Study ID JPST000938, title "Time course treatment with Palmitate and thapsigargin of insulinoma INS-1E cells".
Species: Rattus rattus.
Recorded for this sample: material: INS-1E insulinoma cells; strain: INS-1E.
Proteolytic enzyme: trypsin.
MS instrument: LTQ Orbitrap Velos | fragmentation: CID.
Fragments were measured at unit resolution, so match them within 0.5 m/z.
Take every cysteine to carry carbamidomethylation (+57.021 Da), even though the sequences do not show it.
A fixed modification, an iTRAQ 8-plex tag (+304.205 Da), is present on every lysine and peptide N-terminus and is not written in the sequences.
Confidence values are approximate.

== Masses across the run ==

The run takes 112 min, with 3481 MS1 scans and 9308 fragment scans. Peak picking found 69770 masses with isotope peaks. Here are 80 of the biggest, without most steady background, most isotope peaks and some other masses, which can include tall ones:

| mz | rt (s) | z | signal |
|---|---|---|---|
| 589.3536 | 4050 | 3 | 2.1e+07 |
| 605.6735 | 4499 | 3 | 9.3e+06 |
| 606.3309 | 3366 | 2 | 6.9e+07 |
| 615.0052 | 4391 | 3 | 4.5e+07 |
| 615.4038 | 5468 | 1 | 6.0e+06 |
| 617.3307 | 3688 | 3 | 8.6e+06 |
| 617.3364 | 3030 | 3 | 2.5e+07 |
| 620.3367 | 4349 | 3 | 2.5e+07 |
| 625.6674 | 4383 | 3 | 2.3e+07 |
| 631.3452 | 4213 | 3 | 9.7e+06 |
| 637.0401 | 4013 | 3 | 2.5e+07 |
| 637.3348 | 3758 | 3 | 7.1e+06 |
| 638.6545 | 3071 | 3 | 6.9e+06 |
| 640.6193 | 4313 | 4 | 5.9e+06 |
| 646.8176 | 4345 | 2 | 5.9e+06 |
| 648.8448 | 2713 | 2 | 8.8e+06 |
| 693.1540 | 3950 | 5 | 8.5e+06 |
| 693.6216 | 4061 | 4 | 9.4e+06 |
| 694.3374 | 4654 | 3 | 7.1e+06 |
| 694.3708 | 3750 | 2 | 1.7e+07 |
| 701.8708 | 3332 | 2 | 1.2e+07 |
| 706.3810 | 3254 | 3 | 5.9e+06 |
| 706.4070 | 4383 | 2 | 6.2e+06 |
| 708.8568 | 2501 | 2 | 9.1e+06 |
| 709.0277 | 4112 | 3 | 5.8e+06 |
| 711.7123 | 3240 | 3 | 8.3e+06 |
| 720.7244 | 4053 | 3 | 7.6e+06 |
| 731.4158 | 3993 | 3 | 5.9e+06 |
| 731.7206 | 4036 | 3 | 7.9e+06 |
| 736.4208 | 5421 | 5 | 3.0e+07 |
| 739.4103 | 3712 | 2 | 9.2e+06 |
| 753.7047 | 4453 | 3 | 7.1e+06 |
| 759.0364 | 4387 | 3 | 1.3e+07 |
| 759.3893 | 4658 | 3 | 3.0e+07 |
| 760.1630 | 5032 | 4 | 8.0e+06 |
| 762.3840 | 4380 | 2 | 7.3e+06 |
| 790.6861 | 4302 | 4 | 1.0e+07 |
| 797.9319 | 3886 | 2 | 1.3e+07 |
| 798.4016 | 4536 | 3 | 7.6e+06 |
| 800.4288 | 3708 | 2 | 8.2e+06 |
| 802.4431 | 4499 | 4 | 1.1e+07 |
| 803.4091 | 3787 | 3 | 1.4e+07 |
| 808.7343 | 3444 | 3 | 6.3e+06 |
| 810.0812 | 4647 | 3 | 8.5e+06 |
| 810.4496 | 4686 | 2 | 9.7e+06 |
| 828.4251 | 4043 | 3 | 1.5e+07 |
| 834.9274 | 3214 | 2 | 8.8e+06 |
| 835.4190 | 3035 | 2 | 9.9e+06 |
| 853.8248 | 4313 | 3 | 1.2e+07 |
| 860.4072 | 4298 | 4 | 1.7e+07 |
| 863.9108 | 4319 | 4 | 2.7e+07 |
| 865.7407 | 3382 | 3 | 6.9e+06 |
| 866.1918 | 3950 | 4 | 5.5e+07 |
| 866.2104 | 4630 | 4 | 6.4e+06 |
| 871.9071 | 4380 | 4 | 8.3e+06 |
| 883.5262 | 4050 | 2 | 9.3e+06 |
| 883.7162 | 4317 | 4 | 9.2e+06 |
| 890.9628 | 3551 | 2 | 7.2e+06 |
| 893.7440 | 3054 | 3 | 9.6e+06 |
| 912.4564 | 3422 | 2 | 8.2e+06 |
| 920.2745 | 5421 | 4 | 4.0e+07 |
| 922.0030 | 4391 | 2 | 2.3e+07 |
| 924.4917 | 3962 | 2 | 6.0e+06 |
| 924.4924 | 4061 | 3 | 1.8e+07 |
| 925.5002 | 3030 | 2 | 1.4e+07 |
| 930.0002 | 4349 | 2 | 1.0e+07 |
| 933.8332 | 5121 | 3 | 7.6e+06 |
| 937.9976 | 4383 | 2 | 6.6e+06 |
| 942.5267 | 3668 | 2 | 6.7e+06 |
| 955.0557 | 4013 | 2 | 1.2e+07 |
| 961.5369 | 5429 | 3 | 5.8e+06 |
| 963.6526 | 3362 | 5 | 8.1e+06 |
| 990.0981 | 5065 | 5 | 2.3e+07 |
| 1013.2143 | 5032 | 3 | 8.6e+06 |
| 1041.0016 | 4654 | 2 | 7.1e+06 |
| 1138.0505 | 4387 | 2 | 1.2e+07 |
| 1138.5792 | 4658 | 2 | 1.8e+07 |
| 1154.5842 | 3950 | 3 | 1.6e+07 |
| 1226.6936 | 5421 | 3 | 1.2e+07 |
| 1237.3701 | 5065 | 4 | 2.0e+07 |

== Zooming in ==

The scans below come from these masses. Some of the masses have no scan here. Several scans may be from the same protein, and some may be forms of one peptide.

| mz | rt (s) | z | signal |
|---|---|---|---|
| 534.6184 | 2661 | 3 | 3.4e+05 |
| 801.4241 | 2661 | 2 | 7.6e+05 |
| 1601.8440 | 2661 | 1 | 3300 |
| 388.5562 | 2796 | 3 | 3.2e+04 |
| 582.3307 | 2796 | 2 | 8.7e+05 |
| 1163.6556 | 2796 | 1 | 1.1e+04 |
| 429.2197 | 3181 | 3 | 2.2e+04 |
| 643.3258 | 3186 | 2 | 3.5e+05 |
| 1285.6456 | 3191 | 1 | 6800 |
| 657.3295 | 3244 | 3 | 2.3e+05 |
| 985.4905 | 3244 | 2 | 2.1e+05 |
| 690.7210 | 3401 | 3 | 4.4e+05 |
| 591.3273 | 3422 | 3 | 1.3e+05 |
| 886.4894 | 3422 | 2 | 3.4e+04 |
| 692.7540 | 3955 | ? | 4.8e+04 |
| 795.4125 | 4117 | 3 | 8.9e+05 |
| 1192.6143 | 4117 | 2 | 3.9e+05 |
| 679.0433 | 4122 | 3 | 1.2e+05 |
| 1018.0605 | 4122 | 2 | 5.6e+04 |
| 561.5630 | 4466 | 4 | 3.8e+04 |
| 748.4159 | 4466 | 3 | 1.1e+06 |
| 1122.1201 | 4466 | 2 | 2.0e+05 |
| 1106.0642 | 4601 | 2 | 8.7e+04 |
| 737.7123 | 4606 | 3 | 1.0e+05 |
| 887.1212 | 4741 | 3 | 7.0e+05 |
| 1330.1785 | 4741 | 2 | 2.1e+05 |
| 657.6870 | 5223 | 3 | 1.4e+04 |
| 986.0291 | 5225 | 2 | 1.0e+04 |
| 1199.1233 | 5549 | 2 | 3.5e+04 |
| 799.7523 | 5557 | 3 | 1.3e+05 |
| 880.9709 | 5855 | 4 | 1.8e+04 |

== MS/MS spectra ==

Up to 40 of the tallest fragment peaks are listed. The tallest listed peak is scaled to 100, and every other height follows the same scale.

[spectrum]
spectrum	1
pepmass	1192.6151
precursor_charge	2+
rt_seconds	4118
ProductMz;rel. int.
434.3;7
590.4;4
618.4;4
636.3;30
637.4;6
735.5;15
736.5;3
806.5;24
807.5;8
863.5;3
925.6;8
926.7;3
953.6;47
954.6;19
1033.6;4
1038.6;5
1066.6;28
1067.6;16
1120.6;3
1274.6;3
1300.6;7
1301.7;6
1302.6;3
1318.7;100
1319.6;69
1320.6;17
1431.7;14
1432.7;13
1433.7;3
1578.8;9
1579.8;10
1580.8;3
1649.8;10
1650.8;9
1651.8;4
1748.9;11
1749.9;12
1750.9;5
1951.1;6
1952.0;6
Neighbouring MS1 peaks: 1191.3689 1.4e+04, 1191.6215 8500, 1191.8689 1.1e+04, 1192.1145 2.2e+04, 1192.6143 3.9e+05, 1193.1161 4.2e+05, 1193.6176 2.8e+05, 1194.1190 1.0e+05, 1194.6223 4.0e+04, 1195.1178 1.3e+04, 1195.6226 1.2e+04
Likeliest peptide: ESDVAFIPTSGLSGENLTSR 99%
Protein: HBS1-like protein (Hbs1l, Q6AXM7, Rattus norvegicus)
Identified fragments: y5 590.4 | y8 +SGE 863.5 | y10 +GL 1033.6 | y11 +S 1120.6 | y13 +PT 1318.7 | y14 +I 1431.7 | y15 +F 1578.8 | y16 +A 1649.8 | y17 +V 1748.9 | y19 +SD 1951.1 | b1 +E 434.3 | b3 +SD 636.3 | b4 +V 735.5 | b5 +A 806.5 | b6 +F 953.6 | b7 +I 1066.6 | y13-18 1300.6 | b3-18 618.4 | a6 925.6 | a7 1038.6 | b3 M+1 637.4 | b4 M+1 736.5 | b5 M+1 807.5 | b6 M+1 954.6 | b7 M+1 1067.6 | y13 M+1 1319.6 | y14 M+1 1432.7 | y15 M+1 1579.8 | y16 M+1 1650.8 | y17 M+1 1749.9 | y19 M+1 1952.0

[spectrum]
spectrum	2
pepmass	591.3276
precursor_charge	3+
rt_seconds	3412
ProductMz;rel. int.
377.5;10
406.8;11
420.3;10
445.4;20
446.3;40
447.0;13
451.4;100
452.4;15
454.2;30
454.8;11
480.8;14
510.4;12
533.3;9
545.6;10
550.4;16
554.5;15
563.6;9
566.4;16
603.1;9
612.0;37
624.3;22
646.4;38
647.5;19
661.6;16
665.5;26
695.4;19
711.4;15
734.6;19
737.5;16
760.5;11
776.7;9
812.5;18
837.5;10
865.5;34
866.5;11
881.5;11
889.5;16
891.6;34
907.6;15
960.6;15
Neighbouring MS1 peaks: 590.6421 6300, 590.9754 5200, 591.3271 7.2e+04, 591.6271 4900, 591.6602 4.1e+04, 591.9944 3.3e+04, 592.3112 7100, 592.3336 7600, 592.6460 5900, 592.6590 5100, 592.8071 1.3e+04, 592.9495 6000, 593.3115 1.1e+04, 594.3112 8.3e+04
Likeliest peptide: DLINEAM(+15.99)DVK 99%
Protein: non-specific serine/threonine protein kinase (Stk4, A0A8I5Y708, Rattus norvegicus)
Identified fragments: y1 +K 451.4 | y2 +V 550.4 | y3 +D 665.5 | y4 +M(+15.99) 812.5 | y4^2 406.8 | b1 +D 420.3 | b2 +L 533.3 | b3 +I 646.4 | b4 +N 760.5 | b5 +E 889.5 | b5^2 445.4 | b6 +A 960.6 | b6^2 480.8 | b7^2 +M(+15.99) 554.5 | b8^2 +D 612.0 | b9^2 +V 661.6 | y1 M+1 452.4

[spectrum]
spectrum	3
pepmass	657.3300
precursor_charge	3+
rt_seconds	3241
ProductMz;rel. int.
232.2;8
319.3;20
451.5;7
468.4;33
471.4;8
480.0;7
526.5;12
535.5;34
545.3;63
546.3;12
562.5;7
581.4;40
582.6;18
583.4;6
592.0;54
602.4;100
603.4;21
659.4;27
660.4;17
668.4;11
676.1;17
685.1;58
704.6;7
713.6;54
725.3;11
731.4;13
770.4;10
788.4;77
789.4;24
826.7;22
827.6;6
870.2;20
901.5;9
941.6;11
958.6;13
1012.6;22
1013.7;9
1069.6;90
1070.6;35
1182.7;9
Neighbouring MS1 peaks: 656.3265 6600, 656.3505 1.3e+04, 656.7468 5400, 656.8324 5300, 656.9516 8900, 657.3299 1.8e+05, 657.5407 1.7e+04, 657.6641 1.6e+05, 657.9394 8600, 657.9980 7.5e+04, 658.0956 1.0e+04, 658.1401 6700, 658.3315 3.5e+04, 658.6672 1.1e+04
Likeliest peptide: YLSGTDAGLEGGPESGR 99%
Protein: BUD13 homolog (Bud13, Q4QQU1, Rattus norvegicus)
Identified fragments: y2 +GR 232.2 | y3 +S 319.3 | y5 +PE 545.3 | y6 +G 602.4 | y7 +G 659.4 | y8 +E 788.4 | y9 +L 901.5 | y9^2 451.5 | y10 +G 958.6 | y10^2 480.0 | b1 +Y 468.4 | b2 +L 581.4 | b3 +S 668.4 | b6 +GTD 941.6 | b7 +A 1012.6 | b8 +G 1069.6 | b8^2 535.5 | b9 +L 1182.7 | b9^2 592.0 | b11^2 +EG 685.1 | b12^2 +G 713.6 | b15^2 +PES 870.2 | y8-18 770.4 | b8-18^2 526.5 | b11-18^2 676.1 | b12-18^2 704.6 | b14^2 or b5 826.7 | y5 M+1 546.3 | b2 M+1 582.6 | y6 M+1 603.4 | y8 M+1 789.4 | b7 M+1 1013.7 | b8 M+1 1070.6

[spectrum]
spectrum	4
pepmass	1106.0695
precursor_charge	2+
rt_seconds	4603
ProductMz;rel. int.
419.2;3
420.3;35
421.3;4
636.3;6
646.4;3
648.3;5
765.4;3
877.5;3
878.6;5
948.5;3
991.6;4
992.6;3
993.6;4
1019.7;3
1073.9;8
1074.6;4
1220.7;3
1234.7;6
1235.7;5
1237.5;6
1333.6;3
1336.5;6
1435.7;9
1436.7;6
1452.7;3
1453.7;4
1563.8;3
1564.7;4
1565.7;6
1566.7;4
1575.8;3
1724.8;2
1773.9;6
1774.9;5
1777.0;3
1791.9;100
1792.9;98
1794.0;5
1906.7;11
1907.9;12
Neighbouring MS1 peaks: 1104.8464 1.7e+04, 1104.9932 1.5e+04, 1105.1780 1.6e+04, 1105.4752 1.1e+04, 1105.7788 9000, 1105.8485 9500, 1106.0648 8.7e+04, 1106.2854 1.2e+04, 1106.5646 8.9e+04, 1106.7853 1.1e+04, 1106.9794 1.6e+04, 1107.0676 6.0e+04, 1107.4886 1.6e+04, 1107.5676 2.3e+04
Likeliest peptide: DPELW(+31.99)GSVLLESNPYR 90%
Protein: Clathrin heavy chain 1 (Cltc, P11442, Rattus norvegicus)
Identified fragments: y5 636.3 | y6 +E 765.4 | y7 +L 878.6 | y8 +L 991.6 | y11 +GSV 1234.7 | y12 +W(+31.99) 1452.7 | y13 +L 1565.7 | y15 +PE 1791.9 | b1 +D 420.3 | b3 +PE 646.4 | b8 1220.7 | b9 +L 1333.6 | b11 +LE 1575.8 | b13 +SN 1777.0 | y12-17 1435.7 | y15-18 1773.9 | b1 M+1 421.3 | y8 M+1 992.6 | y11 M+1 1235.7 | y12-17 M+1 1436.7 | y12 M+1 1453.7 | y13 M+1 1566.7 | y15 M+1 1792.9

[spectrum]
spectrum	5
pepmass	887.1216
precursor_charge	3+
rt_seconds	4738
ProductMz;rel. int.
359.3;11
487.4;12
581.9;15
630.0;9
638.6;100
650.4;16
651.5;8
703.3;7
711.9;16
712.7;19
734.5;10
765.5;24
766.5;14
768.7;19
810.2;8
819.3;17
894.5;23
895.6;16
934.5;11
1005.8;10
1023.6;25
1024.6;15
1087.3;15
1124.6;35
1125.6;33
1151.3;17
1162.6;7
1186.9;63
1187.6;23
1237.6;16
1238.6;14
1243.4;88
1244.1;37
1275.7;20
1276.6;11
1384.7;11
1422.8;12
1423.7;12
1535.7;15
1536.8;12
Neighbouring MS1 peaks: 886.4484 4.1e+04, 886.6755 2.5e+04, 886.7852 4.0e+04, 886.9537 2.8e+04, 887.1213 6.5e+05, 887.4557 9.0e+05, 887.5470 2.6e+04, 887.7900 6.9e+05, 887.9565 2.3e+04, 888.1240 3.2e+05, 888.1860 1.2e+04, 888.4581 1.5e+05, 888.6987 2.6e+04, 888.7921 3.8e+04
Likeliest peptide: SVNESLNNLFITEEDYQALR 99%
Protein: Clathrin heavy chain 1 (Cltc, P11442, Rattus norvegicus)
Identified fragments: y3 +ALR 359.3 | y4 +Q 487.4 | y5 +Y 650.4 | y6 +D 765.5 | y7 +E 894.5 | y8 +E 1023.6 | y9 +T 1124.6 | y10 +I 1237.6 | y11 +F 1384.7 | b4 734.5 | b6 +SL 934.5 | b8 +NN 1162.6 | b8^2 581.9 | b9 +L 1275.7 | b9^2 638.6 | b10 +F 1422.8 | b10^2 711.9 | b11 +I 1535.7 | b11^2 768.7 | b12^2 +T 819.3 | b15^2 +EED 1005.8 | b16^2 +Y 1087.3 | b17^2 +Q 1151.3 | b18^2 +A 1186.9 | b19^2 +L 1243.4 | b12-18^2 810.2 | y5 M+1 651.5 | y6 M+1 766.5 | y7 M+1 895.6 | y8 M+1 1024.6 | y10 M+1 1238.6 | b9 M+1 1276.6 | b10 M+1 1423.7 | b11 M+1 1536.8

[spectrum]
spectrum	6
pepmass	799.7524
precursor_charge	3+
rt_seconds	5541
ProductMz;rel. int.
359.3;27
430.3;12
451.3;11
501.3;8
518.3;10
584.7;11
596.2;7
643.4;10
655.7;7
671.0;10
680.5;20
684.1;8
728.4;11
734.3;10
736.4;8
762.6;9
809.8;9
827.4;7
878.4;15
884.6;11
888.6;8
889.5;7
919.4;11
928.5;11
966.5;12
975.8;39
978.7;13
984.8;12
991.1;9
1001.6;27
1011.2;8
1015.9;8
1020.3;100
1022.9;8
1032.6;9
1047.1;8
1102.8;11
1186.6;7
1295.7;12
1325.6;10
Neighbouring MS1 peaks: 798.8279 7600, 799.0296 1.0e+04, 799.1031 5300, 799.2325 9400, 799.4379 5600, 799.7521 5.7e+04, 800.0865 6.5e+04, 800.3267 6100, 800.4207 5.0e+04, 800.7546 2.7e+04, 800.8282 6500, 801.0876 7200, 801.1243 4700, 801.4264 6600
Likeliest peptide: AAAPCIIFFDELDSLAPSR 90%
Protein: Peroxisomal ATPase PEX6 (Pex6, P54777, Rattus norvegicus)
Identified fragments: y3 +PSR 359.3 | y4 +A 430.3 | b3 +AAA 518.3 | b6 +PCI 888.6 | b7 +I 1001.6 | b9 +FF 1295.7 | b12^2 +DEL 827.4 | b13^2 +D 884.6 | b14^2 +S 928.5 | b15^2 +L 984.8 | b16^2 +A 1020.3 | y7-17 728.4 | b16-18^2 1011.2 | y17^2 or b15-18^2 975.8

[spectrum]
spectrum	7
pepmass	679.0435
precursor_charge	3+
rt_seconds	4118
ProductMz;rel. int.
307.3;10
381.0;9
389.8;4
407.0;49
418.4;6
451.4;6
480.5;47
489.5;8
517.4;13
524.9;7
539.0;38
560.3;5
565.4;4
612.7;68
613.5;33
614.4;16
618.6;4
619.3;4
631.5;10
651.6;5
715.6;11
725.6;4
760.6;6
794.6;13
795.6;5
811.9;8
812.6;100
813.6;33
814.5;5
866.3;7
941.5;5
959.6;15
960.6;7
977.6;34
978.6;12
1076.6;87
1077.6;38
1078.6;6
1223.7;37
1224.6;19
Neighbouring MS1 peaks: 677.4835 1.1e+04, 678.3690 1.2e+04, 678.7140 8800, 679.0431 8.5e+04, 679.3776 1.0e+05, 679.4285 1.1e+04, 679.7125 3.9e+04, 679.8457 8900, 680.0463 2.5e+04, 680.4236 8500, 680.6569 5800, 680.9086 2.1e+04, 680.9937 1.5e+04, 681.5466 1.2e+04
Likeliest peptide: LVTDEDVFPTKY 99%
Protein: MOB kinase activator 2 (Mob2, A0ABK0LBN8, Rattus norvegicus)
Identified fragments: y2 +KY 614.4 | y3 +T 715.6 | y4 +P 812.6 | y4^2 407.0 | y5 +F 959.6 | b1 +L 418.4 | b2 +V 517.4 | b3 +T 618.6 | b6 +DED 977.6 | b7 +V 1076.6 | b7^2 539.0 | b8 +F 1223.7 | b8^2 612.7 | y4-18 794.6 | y5-18 941.5 | b6-18^2 or y5^2 480.5 | y4 M+1 813.6 | y5 M+1 960.6 | b6 M+1 978.6 | b7 M+1 1077.6 | b8 M+1 1224.6

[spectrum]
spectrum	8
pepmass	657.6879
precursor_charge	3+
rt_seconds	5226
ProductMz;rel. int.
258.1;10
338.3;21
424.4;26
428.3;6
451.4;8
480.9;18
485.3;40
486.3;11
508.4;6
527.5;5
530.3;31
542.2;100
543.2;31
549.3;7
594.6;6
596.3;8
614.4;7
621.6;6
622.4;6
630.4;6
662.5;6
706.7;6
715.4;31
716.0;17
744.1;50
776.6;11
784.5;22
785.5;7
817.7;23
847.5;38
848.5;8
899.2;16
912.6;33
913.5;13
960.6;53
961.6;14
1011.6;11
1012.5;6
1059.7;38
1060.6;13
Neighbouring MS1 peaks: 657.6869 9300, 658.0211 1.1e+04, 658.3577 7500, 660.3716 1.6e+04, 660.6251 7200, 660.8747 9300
Likeliest peptide: DEINALVQELGFYR 99%
Protein: Selenoprotein M (Selenom, A0A0G2JZZ4, Rattus norvegicus)
Identified fragments: y2 +YR 338.3 | y3 +F 485.3 | y4 +G 542.2 | y6 +EL 784.5 | y7 +Q 912.6 | y8 +V 1011.6 | b2 +DE 549.3 | b3 +I 662.5 | b5 +NA 847.5 | b5^2 424.4 | b6 +L 960.6 | b6^2 480.9 | b7 +V 1059.7 | b7^2 530.3 | b8^2 +Q 594.6 | b10^2 +EL 715.4 | b11^2 +G 744.1 | b12^2 +F 817.7 | b13^2 +Y 899.2 | b10-18^2 706.7 | b4 or y13^2 776.6 | y3 M+1 486.3 | y4 M+1 543.2 | y6 M+1 785.5 | b5 M+1 848.5 | y7 M+1 913.5 | b6 M+1 961.6 | y8 M+1 1012.5 | b7 M+1 1060.6

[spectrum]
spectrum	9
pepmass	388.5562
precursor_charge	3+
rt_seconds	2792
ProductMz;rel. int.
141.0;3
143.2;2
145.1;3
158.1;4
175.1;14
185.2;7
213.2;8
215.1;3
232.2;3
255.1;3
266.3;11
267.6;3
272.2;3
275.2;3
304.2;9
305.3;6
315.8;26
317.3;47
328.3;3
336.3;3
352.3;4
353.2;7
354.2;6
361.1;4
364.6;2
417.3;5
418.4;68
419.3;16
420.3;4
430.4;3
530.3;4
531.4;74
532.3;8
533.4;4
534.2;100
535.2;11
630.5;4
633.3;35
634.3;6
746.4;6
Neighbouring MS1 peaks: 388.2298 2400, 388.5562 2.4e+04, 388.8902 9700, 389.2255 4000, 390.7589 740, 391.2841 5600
Likeliest peptide: LLVDDER 99%
Protein: Alpha-mannosidase (Man2b1, F7FG85, Rattus norvegicus)
Identified fragments: y1 +R 175.1 | y2 +E 304.2 | y4 +DD 534.2 | y4^2 267.6 | y5 +V 633.3 | y5^2 317.3 | y6 +L 746.4 | b1 +L 418.4 | b2 +L 531.4 | b2^2 266.3 | b3 +V 630.5 | b3^2 315.8 | y1-17 158.1 | b2 M+1 532.3 | y4 M+1 535.2 | y5 M+1 634.3

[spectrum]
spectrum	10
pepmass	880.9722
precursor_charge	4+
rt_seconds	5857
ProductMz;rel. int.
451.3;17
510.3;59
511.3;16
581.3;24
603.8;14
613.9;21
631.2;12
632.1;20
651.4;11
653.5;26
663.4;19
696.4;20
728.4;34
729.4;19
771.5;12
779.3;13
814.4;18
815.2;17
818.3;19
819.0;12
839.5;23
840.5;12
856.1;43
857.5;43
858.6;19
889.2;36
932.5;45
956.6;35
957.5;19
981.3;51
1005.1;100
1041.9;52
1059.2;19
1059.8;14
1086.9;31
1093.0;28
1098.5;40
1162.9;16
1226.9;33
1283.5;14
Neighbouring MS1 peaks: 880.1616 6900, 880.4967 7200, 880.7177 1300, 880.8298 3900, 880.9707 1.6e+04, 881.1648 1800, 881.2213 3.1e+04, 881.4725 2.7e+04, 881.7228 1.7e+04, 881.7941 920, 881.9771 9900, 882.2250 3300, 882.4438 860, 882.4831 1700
Likeliest peptide: SFEVELKDAEPDIIEQLVEFAYTAR 90%
Protein: Kelch-like protein 7 (Klhl7, Q5XHZ6, Rattus norvegicus)
Identified fragments: y4 510.3 | y5 +A 581.3 | y6 +F 728.4 | y7 +E 857.5 | y8 +V 956.6 | b8^2 779.3 | b13^2 1041.9 | b14^2 +I 1098.5 | b15^2 +E 1162.9 | b16^2 +Q 1226.9 | b17^2 +L 1283.5 | y7-18 839.5 | y4 M+1 511.3 | y6 M+1 729.4 | y7-18 M+1 840.5 | y7 M+1 858.6 | y8 M+1 957.5

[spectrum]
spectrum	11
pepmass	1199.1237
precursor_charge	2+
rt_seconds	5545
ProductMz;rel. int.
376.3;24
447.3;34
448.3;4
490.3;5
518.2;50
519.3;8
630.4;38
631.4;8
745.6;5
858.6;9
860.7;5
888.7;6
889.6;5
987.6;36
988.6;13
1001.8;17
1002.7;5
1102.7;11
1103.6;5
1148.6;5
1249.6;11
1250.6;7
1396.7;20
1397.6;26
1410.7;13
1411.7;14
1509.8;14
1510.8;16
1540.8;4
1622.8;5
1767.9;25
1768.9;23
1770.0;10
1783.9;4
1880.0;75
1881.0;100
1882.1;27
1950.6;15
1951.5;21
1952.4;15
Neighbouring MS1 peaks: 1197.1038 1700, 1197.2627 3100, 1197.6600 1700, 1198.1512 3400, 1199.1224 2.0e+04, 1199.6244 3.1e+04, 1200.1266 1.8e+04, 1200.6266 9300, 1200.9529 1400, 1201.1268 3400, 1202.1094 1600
The same neutral mass as scan 6, in a different charge state and at about the same time. Recurring here: that scan's b3, b6 and b7.
Likeliest peptide: AAAPCIIFFDELDSLAPSR 99%
Protein: Peroxisomal ATPase PEX6 (Pex6, P54777, Rattus norvegicus)
Identified fragments: y6 630.4 | y8 +LD 858.6 | y9 +E 987.6 | y10 +D 1102.7 | y11 +F 1249.6 | y12 +F 1396.7 | y13 +I 1509.8 | y14 +I 1622.8 | y16 +PC 1880.0 | b1 +A 376.3 | b2 +A 447.3 | b3 +A 518.2 | b6 +PCI 888.7 | b7 +I 1001.8 | b8 +F 1148.6 | b10 +FD 1410.7 | b13 +ELD 1767.9 | a3 490.3 | b2 M+1 448.3 | b3 M+1 519.3 | y6 M+1 631.4 | y9 M+1 988.6 | b7 M+1 1002.7 | y10 M+1 1103.6 | y11 M+1 1250.6 | b10 M+1 1411.7 | y13 M+1 1510.8 | b13 M+1 1768.9 | y16 M+1 1881.0

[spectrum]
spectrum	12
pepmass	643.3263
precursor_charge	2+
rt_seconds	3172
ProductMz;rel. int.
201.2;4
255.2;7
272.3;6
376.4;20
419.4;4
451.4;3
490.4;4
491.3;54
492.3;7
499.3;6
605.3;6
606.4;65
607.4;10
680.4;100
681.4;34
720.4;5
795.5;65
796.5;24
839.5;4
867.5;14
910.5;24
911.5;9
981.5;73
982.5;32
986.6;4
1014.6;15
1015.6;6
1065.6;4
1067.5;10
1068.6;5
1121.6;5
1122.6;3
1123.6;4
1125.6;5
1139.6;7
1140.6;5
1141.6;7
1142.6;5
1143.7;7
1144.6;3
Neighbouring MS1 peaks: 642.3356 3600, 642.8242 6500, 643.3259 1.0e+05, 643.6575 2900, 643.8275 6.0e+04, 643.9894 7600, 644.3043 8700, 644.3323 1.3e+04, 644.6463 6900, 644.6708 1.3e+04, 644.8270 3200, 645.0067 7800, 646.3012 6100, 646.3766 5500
Likeliest peptide: ADDGGFFPR 99%
Protein: Transmembrane 9 superfamily member 1 (Tm9sf1, Q66HF2, Rattus norvegicus)
Identified fragments: y2 +PR 272.3 | y3 +F 419.4 | y6 +GGF 680.4 | y7 +D 795.5 | y8 +D 910.5 | b1 +A 376.4 | b2 +D 491.3 | b3 +D 606.4 | b5 +GG 720.4 | b6 +F 867.5 | b7 +F 1014.6 | y2-17 255.2 | y5-18 605.3 | a6 839.5 | a7 986.6 | b2 M+1 492.3 | b3 M+1 607.4 | y6 M+1 681.4 | y7 M+1 796.5 | y8 M+1 911.5 | b7 M+1 1015.6

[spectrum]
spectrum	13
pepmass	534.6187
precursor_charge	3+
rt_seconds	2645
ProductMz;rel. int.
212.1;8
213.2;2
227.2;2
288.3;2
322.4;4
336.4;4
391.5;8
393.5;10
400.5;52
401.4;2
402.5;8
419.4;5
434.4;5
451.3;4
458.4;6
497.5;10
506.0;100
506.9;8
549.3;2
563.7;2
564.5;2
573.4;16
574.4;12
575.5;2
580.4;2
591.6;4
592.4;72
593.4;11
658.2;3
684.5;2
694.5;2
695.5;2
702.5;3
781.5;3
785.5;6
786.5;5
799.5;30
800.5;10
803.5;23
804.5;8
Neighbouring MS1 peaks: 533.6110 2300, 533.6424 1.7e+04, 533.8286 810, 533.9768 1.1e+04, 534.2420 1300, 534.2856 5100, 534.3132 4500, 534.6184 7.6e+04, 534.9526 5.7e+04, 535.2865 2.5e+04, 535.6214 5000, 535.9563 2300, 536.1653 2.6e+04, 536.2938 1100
Likeliest peptide: EASPNPEDGIIR 99%
Protein: Plexin-B2 (Plxnb2, A6K7K6, Rattus norvegicus)
Identified fragments: y2 +IR 288.3 | y4 +GI 458.4 | y5 +D 573.4 | y6 +E 702.5 | y7 +P 799.5 | y7^2 400.5 | y9^2 +PN 506.0 | b1 +E 434.4 | b3 +AS 592.4 | b5 +PN 803.5 | y7-18 781.5 | y7-18^2 391.5 | b5-18 785.5 | b3 M+1 593.4 | y7 M+1 800.5 | b5 M+1 804.5

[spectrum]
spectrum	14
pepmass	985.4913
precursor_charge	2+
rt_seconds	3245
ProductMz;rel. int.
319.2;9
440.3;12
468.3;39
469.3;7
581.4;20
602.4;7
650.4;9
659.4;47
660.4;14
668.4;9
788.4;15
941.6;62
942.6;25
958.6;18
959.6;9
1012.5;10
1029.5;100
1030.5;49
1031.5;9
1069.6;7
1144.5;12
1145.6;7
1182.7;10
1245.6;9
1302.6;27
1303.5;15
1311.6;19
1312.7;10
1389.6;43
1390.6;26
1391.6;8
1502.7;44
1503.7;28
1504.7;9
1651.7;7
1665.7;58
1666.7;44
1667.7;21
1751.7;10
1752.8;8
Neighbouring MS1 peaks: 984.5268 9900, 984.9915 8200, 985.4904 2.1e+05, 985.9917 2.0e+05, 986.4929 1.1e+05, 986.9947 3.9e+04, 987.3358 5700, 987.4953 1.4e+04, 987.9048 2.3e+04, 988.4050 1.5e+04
Same neutral mass as scan 3, at another charge and at about the same time. The peaks in common include that scan's b7, b8, b9, y3, y6, y7, y8 and y10.
Likeliest peptide: YLSGTDAGLEGGPESGR 99%
Protein: BUD13 homolog (Bud13, Q4QQU1, Rattus norvegicus)
Identified fragments: y3 +SGR 319.2 | y6 +GPE 602.4 | y7 +G 659.4 | y8 +E 788.4 | y10 +GL 958.6 | y11 +A 1029.5 | y12 +D 1144.5 | y13 +T 1245.6 | y14 +G 1302.6 | y15 +S 1389.6 | y16 +L 1502.7 | b1 +Y 468.3 | b2 +L 581.4 | b3 +S 668.4 | b6 +GTD 941.6 | b7 +A 1012.5 | b8 +G 1069.6 | b9 +L 1182.7 | b10 +E 1311.6 | b14 1651.7 | b3-18 650.4 | a1 440.3 | b1 M+1 469.3 | y7 M+1 660.4 | b6 M+1 942.6 | y10 M+1 959.6 | y11 M+1 1030.5 | y12 M+1 1145.6 | y14 M+1 1303.5 | b10 M+1 1312.7 | y15 M+1 1390.6 | y16 M+1 1503.7

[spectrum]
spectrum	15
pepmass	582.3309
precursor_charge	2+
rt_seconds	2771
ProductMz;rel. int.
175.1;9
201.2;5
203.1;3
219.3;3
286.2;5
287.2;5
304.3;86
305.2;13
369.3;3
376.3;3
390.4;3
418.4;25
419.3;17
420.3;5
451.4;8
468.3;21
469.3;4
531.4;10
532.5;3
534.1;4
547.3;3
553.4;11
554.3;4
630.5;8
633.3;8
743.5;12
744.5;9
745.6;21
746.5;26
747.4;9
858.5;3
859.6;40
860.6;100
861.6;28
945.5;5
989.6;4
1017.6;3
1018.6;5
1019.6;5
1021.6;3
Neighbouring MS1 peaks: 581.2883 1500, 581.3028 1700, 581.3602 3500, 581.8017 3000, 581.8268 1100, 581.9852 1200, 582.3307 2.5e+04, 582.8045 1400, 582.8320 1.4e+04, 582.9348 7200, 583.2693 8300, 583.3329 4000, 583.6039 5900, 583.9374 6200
The same neutral mass as scan 9, at another charge and at about the same time. Recurring here: scan 9's b1, b2, b3, y1, y2, y5 and y6.
Likeliest peptide: LLVDDER 99%
Protein: Alpha-mannosidase (Man2b1, F7FG85, Rattus norvegicus)
Identified fragments: y1 +R 175.1 | y2 +E 304.3 | y3 +D 419.3 | y5 +VD 633.3 | y6 +L 746.5 | b1 +L 418.4 | b2 +L 531.4 | b3 +V 630.5 | b4 +D 745.6 | b5 +D 860.6 | b6 +E 989.6 | y2-18 286.2 | y2-17 287.2 | a1 390.4 | y3 M+1 420.3 | b2 M+1 532.5 | y6 M+1 747.4 | b5 M+1 861.6

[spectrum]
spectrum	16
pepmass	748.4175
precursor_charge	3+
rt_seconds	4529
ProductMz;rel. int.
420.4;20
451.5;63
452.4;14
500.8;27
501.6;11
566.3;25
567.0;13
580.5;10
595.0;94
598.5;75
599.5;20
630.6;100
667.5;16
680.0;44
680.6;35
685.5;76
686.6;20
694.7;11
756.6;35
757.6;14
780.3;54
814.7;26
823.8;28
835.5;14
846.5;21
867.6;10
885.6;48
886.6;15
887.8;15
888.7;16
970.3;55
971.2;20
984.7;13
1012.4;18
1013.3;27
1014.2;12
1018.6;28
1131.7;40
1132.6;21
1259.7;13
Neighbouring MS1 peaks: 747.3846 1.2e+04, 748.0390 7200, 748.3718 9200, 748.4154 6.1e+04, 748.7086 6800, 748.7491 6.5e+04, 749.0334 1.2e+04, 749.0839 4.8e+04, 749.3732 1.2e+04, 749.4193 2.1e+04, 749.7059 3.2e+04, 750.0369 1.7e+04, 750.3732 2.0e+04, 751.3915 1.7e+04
Likeliest peptide: DPTEVTAIGAVEASFK 99%
Protein: Pyruvate kinase PKLR (Pklr, P12928, Rattus norvegicus)
Identified fragments: y1 +K 451.5 | y2 +F 598.5 | y3 +S 685.5 | y4 +A 756.6 | y5 +E 885.6 | y6 +V 984.7 | b1 +D 420.4 | b5 846.5 | b7 +TA 1018.6 | b8 +I 1131.7 | b8^2 566.3 | b9^2 +G 595.0 | b10 +A 1259.7 | b10^2 630.6 | b11^2 +V 680.0 | b13^2 +EA 780.3 | b14^2 +S 823.8 | y2-18 580.5 | y3-18 667.5 | y5-18 867.6 | b14-18^2 814.7 | y1 M+1 452.4 | y2 M+1 599.5 | y3 M+1 686.6 | y4 M+1 757.6 | y5 M+1 886.6 | b8 M+1 1132.6

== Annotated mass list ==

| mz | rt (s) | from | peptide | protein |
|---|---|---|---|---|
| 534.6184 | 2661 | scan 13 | EASPNPEDGIIR | Plxnb2 |
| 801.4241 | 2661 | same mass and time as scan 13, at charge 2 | EASPNPEDGIIR | Plxnb2 |
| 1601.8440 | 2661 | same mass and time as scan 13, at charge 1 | EASPNPEDGIIR | Plxnb2 |
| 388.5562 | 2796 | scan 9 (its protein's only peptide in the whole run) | LLVDDER | Man2b1 (rests on one peptide) |
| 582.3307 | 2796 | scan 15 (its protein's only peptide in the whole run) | LLVDDER | Man2b1 (rests on one peptide) |
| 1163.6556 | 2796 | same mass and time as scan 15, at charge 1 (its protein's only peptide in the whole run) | LLVDDER | Man2b1 (rests on one peptide) |
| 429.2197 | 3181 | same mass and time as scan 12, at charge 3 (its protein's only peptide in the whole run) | ADDGGFFPR | Tm9sf1 (rests on one peptide) |
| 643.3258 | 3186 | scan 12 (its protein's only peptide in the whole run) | ADDGGFFPR | Tm9sf1 (rests on one peptide) |
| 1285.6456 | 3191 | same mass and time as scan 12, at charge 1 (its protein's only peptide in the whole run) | ADDGGFFPR | Tm9sf1 (rests on one peptide) |
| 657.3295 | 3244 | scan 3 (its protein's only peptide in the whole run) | YLSGTDAGLEGGPESGR | Bud13 (rests on one peptide) |
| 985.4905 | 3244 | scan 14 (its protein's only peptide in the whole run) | YLSGTDAGLEGGPESGR | Bud13 (rests on one peptide) |
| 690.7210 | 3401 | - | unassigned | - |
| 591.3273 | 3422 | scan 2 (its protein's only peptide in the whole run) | DLINEAM(+15.99)DVK | Stk4 (rests on one peptide) |
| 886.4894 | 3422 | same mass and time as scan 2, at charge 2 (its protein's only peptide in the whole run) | DLINEAM(+15.99)DVK | Stk4 (rests on one peptide) |
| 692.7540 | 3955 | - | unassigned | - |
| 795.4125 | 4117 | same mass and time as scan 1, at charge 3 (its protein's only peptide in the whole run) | ESDVAFIPTSGLSGENLTSR | Hbs1l (rests on one peptide) |
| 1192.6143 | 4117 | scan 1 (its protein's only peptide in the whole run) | ESDVAFIPTSGLSGENLTSR | Hbs1l (rests on one peptide) |
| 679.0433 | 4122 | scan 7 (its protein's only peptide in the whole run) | LVTDEDVFPTKY | Mob2 (rests on one peptide) |
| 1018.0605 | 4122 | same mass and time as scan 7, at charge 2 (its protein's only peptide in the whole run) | LVTDEDVFPTKY | Mob2 (rests on one peptide) |
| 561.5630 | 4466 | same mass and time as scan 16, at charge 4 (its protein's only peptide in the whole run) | DPTEVTAIGAVEASFK | Pklr (rests on one peptide) |
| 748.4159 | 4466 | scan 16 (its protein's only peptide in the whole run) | DPTEVTAIGAVEASFK | Pklr (rests on one peptide) |
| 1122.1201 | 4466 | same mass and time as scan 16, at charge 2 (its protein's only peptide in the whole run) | DPTEVTAIGAVEASFK | Pklr (rests on one peptide) |
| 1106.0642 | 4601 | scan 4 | DPELW(+31.99)GSVLLESNPYR | Cltc |
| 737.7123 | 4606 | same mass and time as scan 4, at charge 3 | DPELW(+31.99)GSVLLESNPYR | Cltc |
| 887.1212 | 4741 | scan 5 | SVNESLNNLFITEEDYQALR | Cltc |
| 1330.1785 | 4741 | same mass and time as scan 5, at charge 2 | SVNESLNNLFITEEDYQALR | Cltc |
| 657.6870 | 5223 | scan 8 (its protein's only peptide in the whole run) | DEINALVQELGFYR | Selenom (rests on one peptide) |
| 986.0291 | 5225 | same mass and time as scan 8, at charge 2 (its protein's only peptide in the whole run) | DEINALVQELGFYR | Selenom (rests on one peptide) |
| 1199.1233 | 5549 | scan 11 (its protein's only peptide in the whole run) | AAAPCIIFFDELDSLAPSR | Pex6 (rests on one peptide) |
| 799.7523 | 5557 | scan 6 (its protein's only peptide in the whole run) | AAAPCIIFFDELDSLAPSR | Pex6 (rests on one peptide) |
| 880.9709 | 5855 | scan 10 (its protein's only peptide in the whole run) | SFEVELKDAEPDIIEQLVEFAYTAR | Klhl7 (rests on one peptide) |

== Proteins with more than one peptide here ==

- Scans 4 and 5: 2 peptides of Clathrin heavy chain 1 (Cltc, P11442, Rattus norvegicus). These scans cover residues 952-967 and 1462-1481 of its 1675 residues.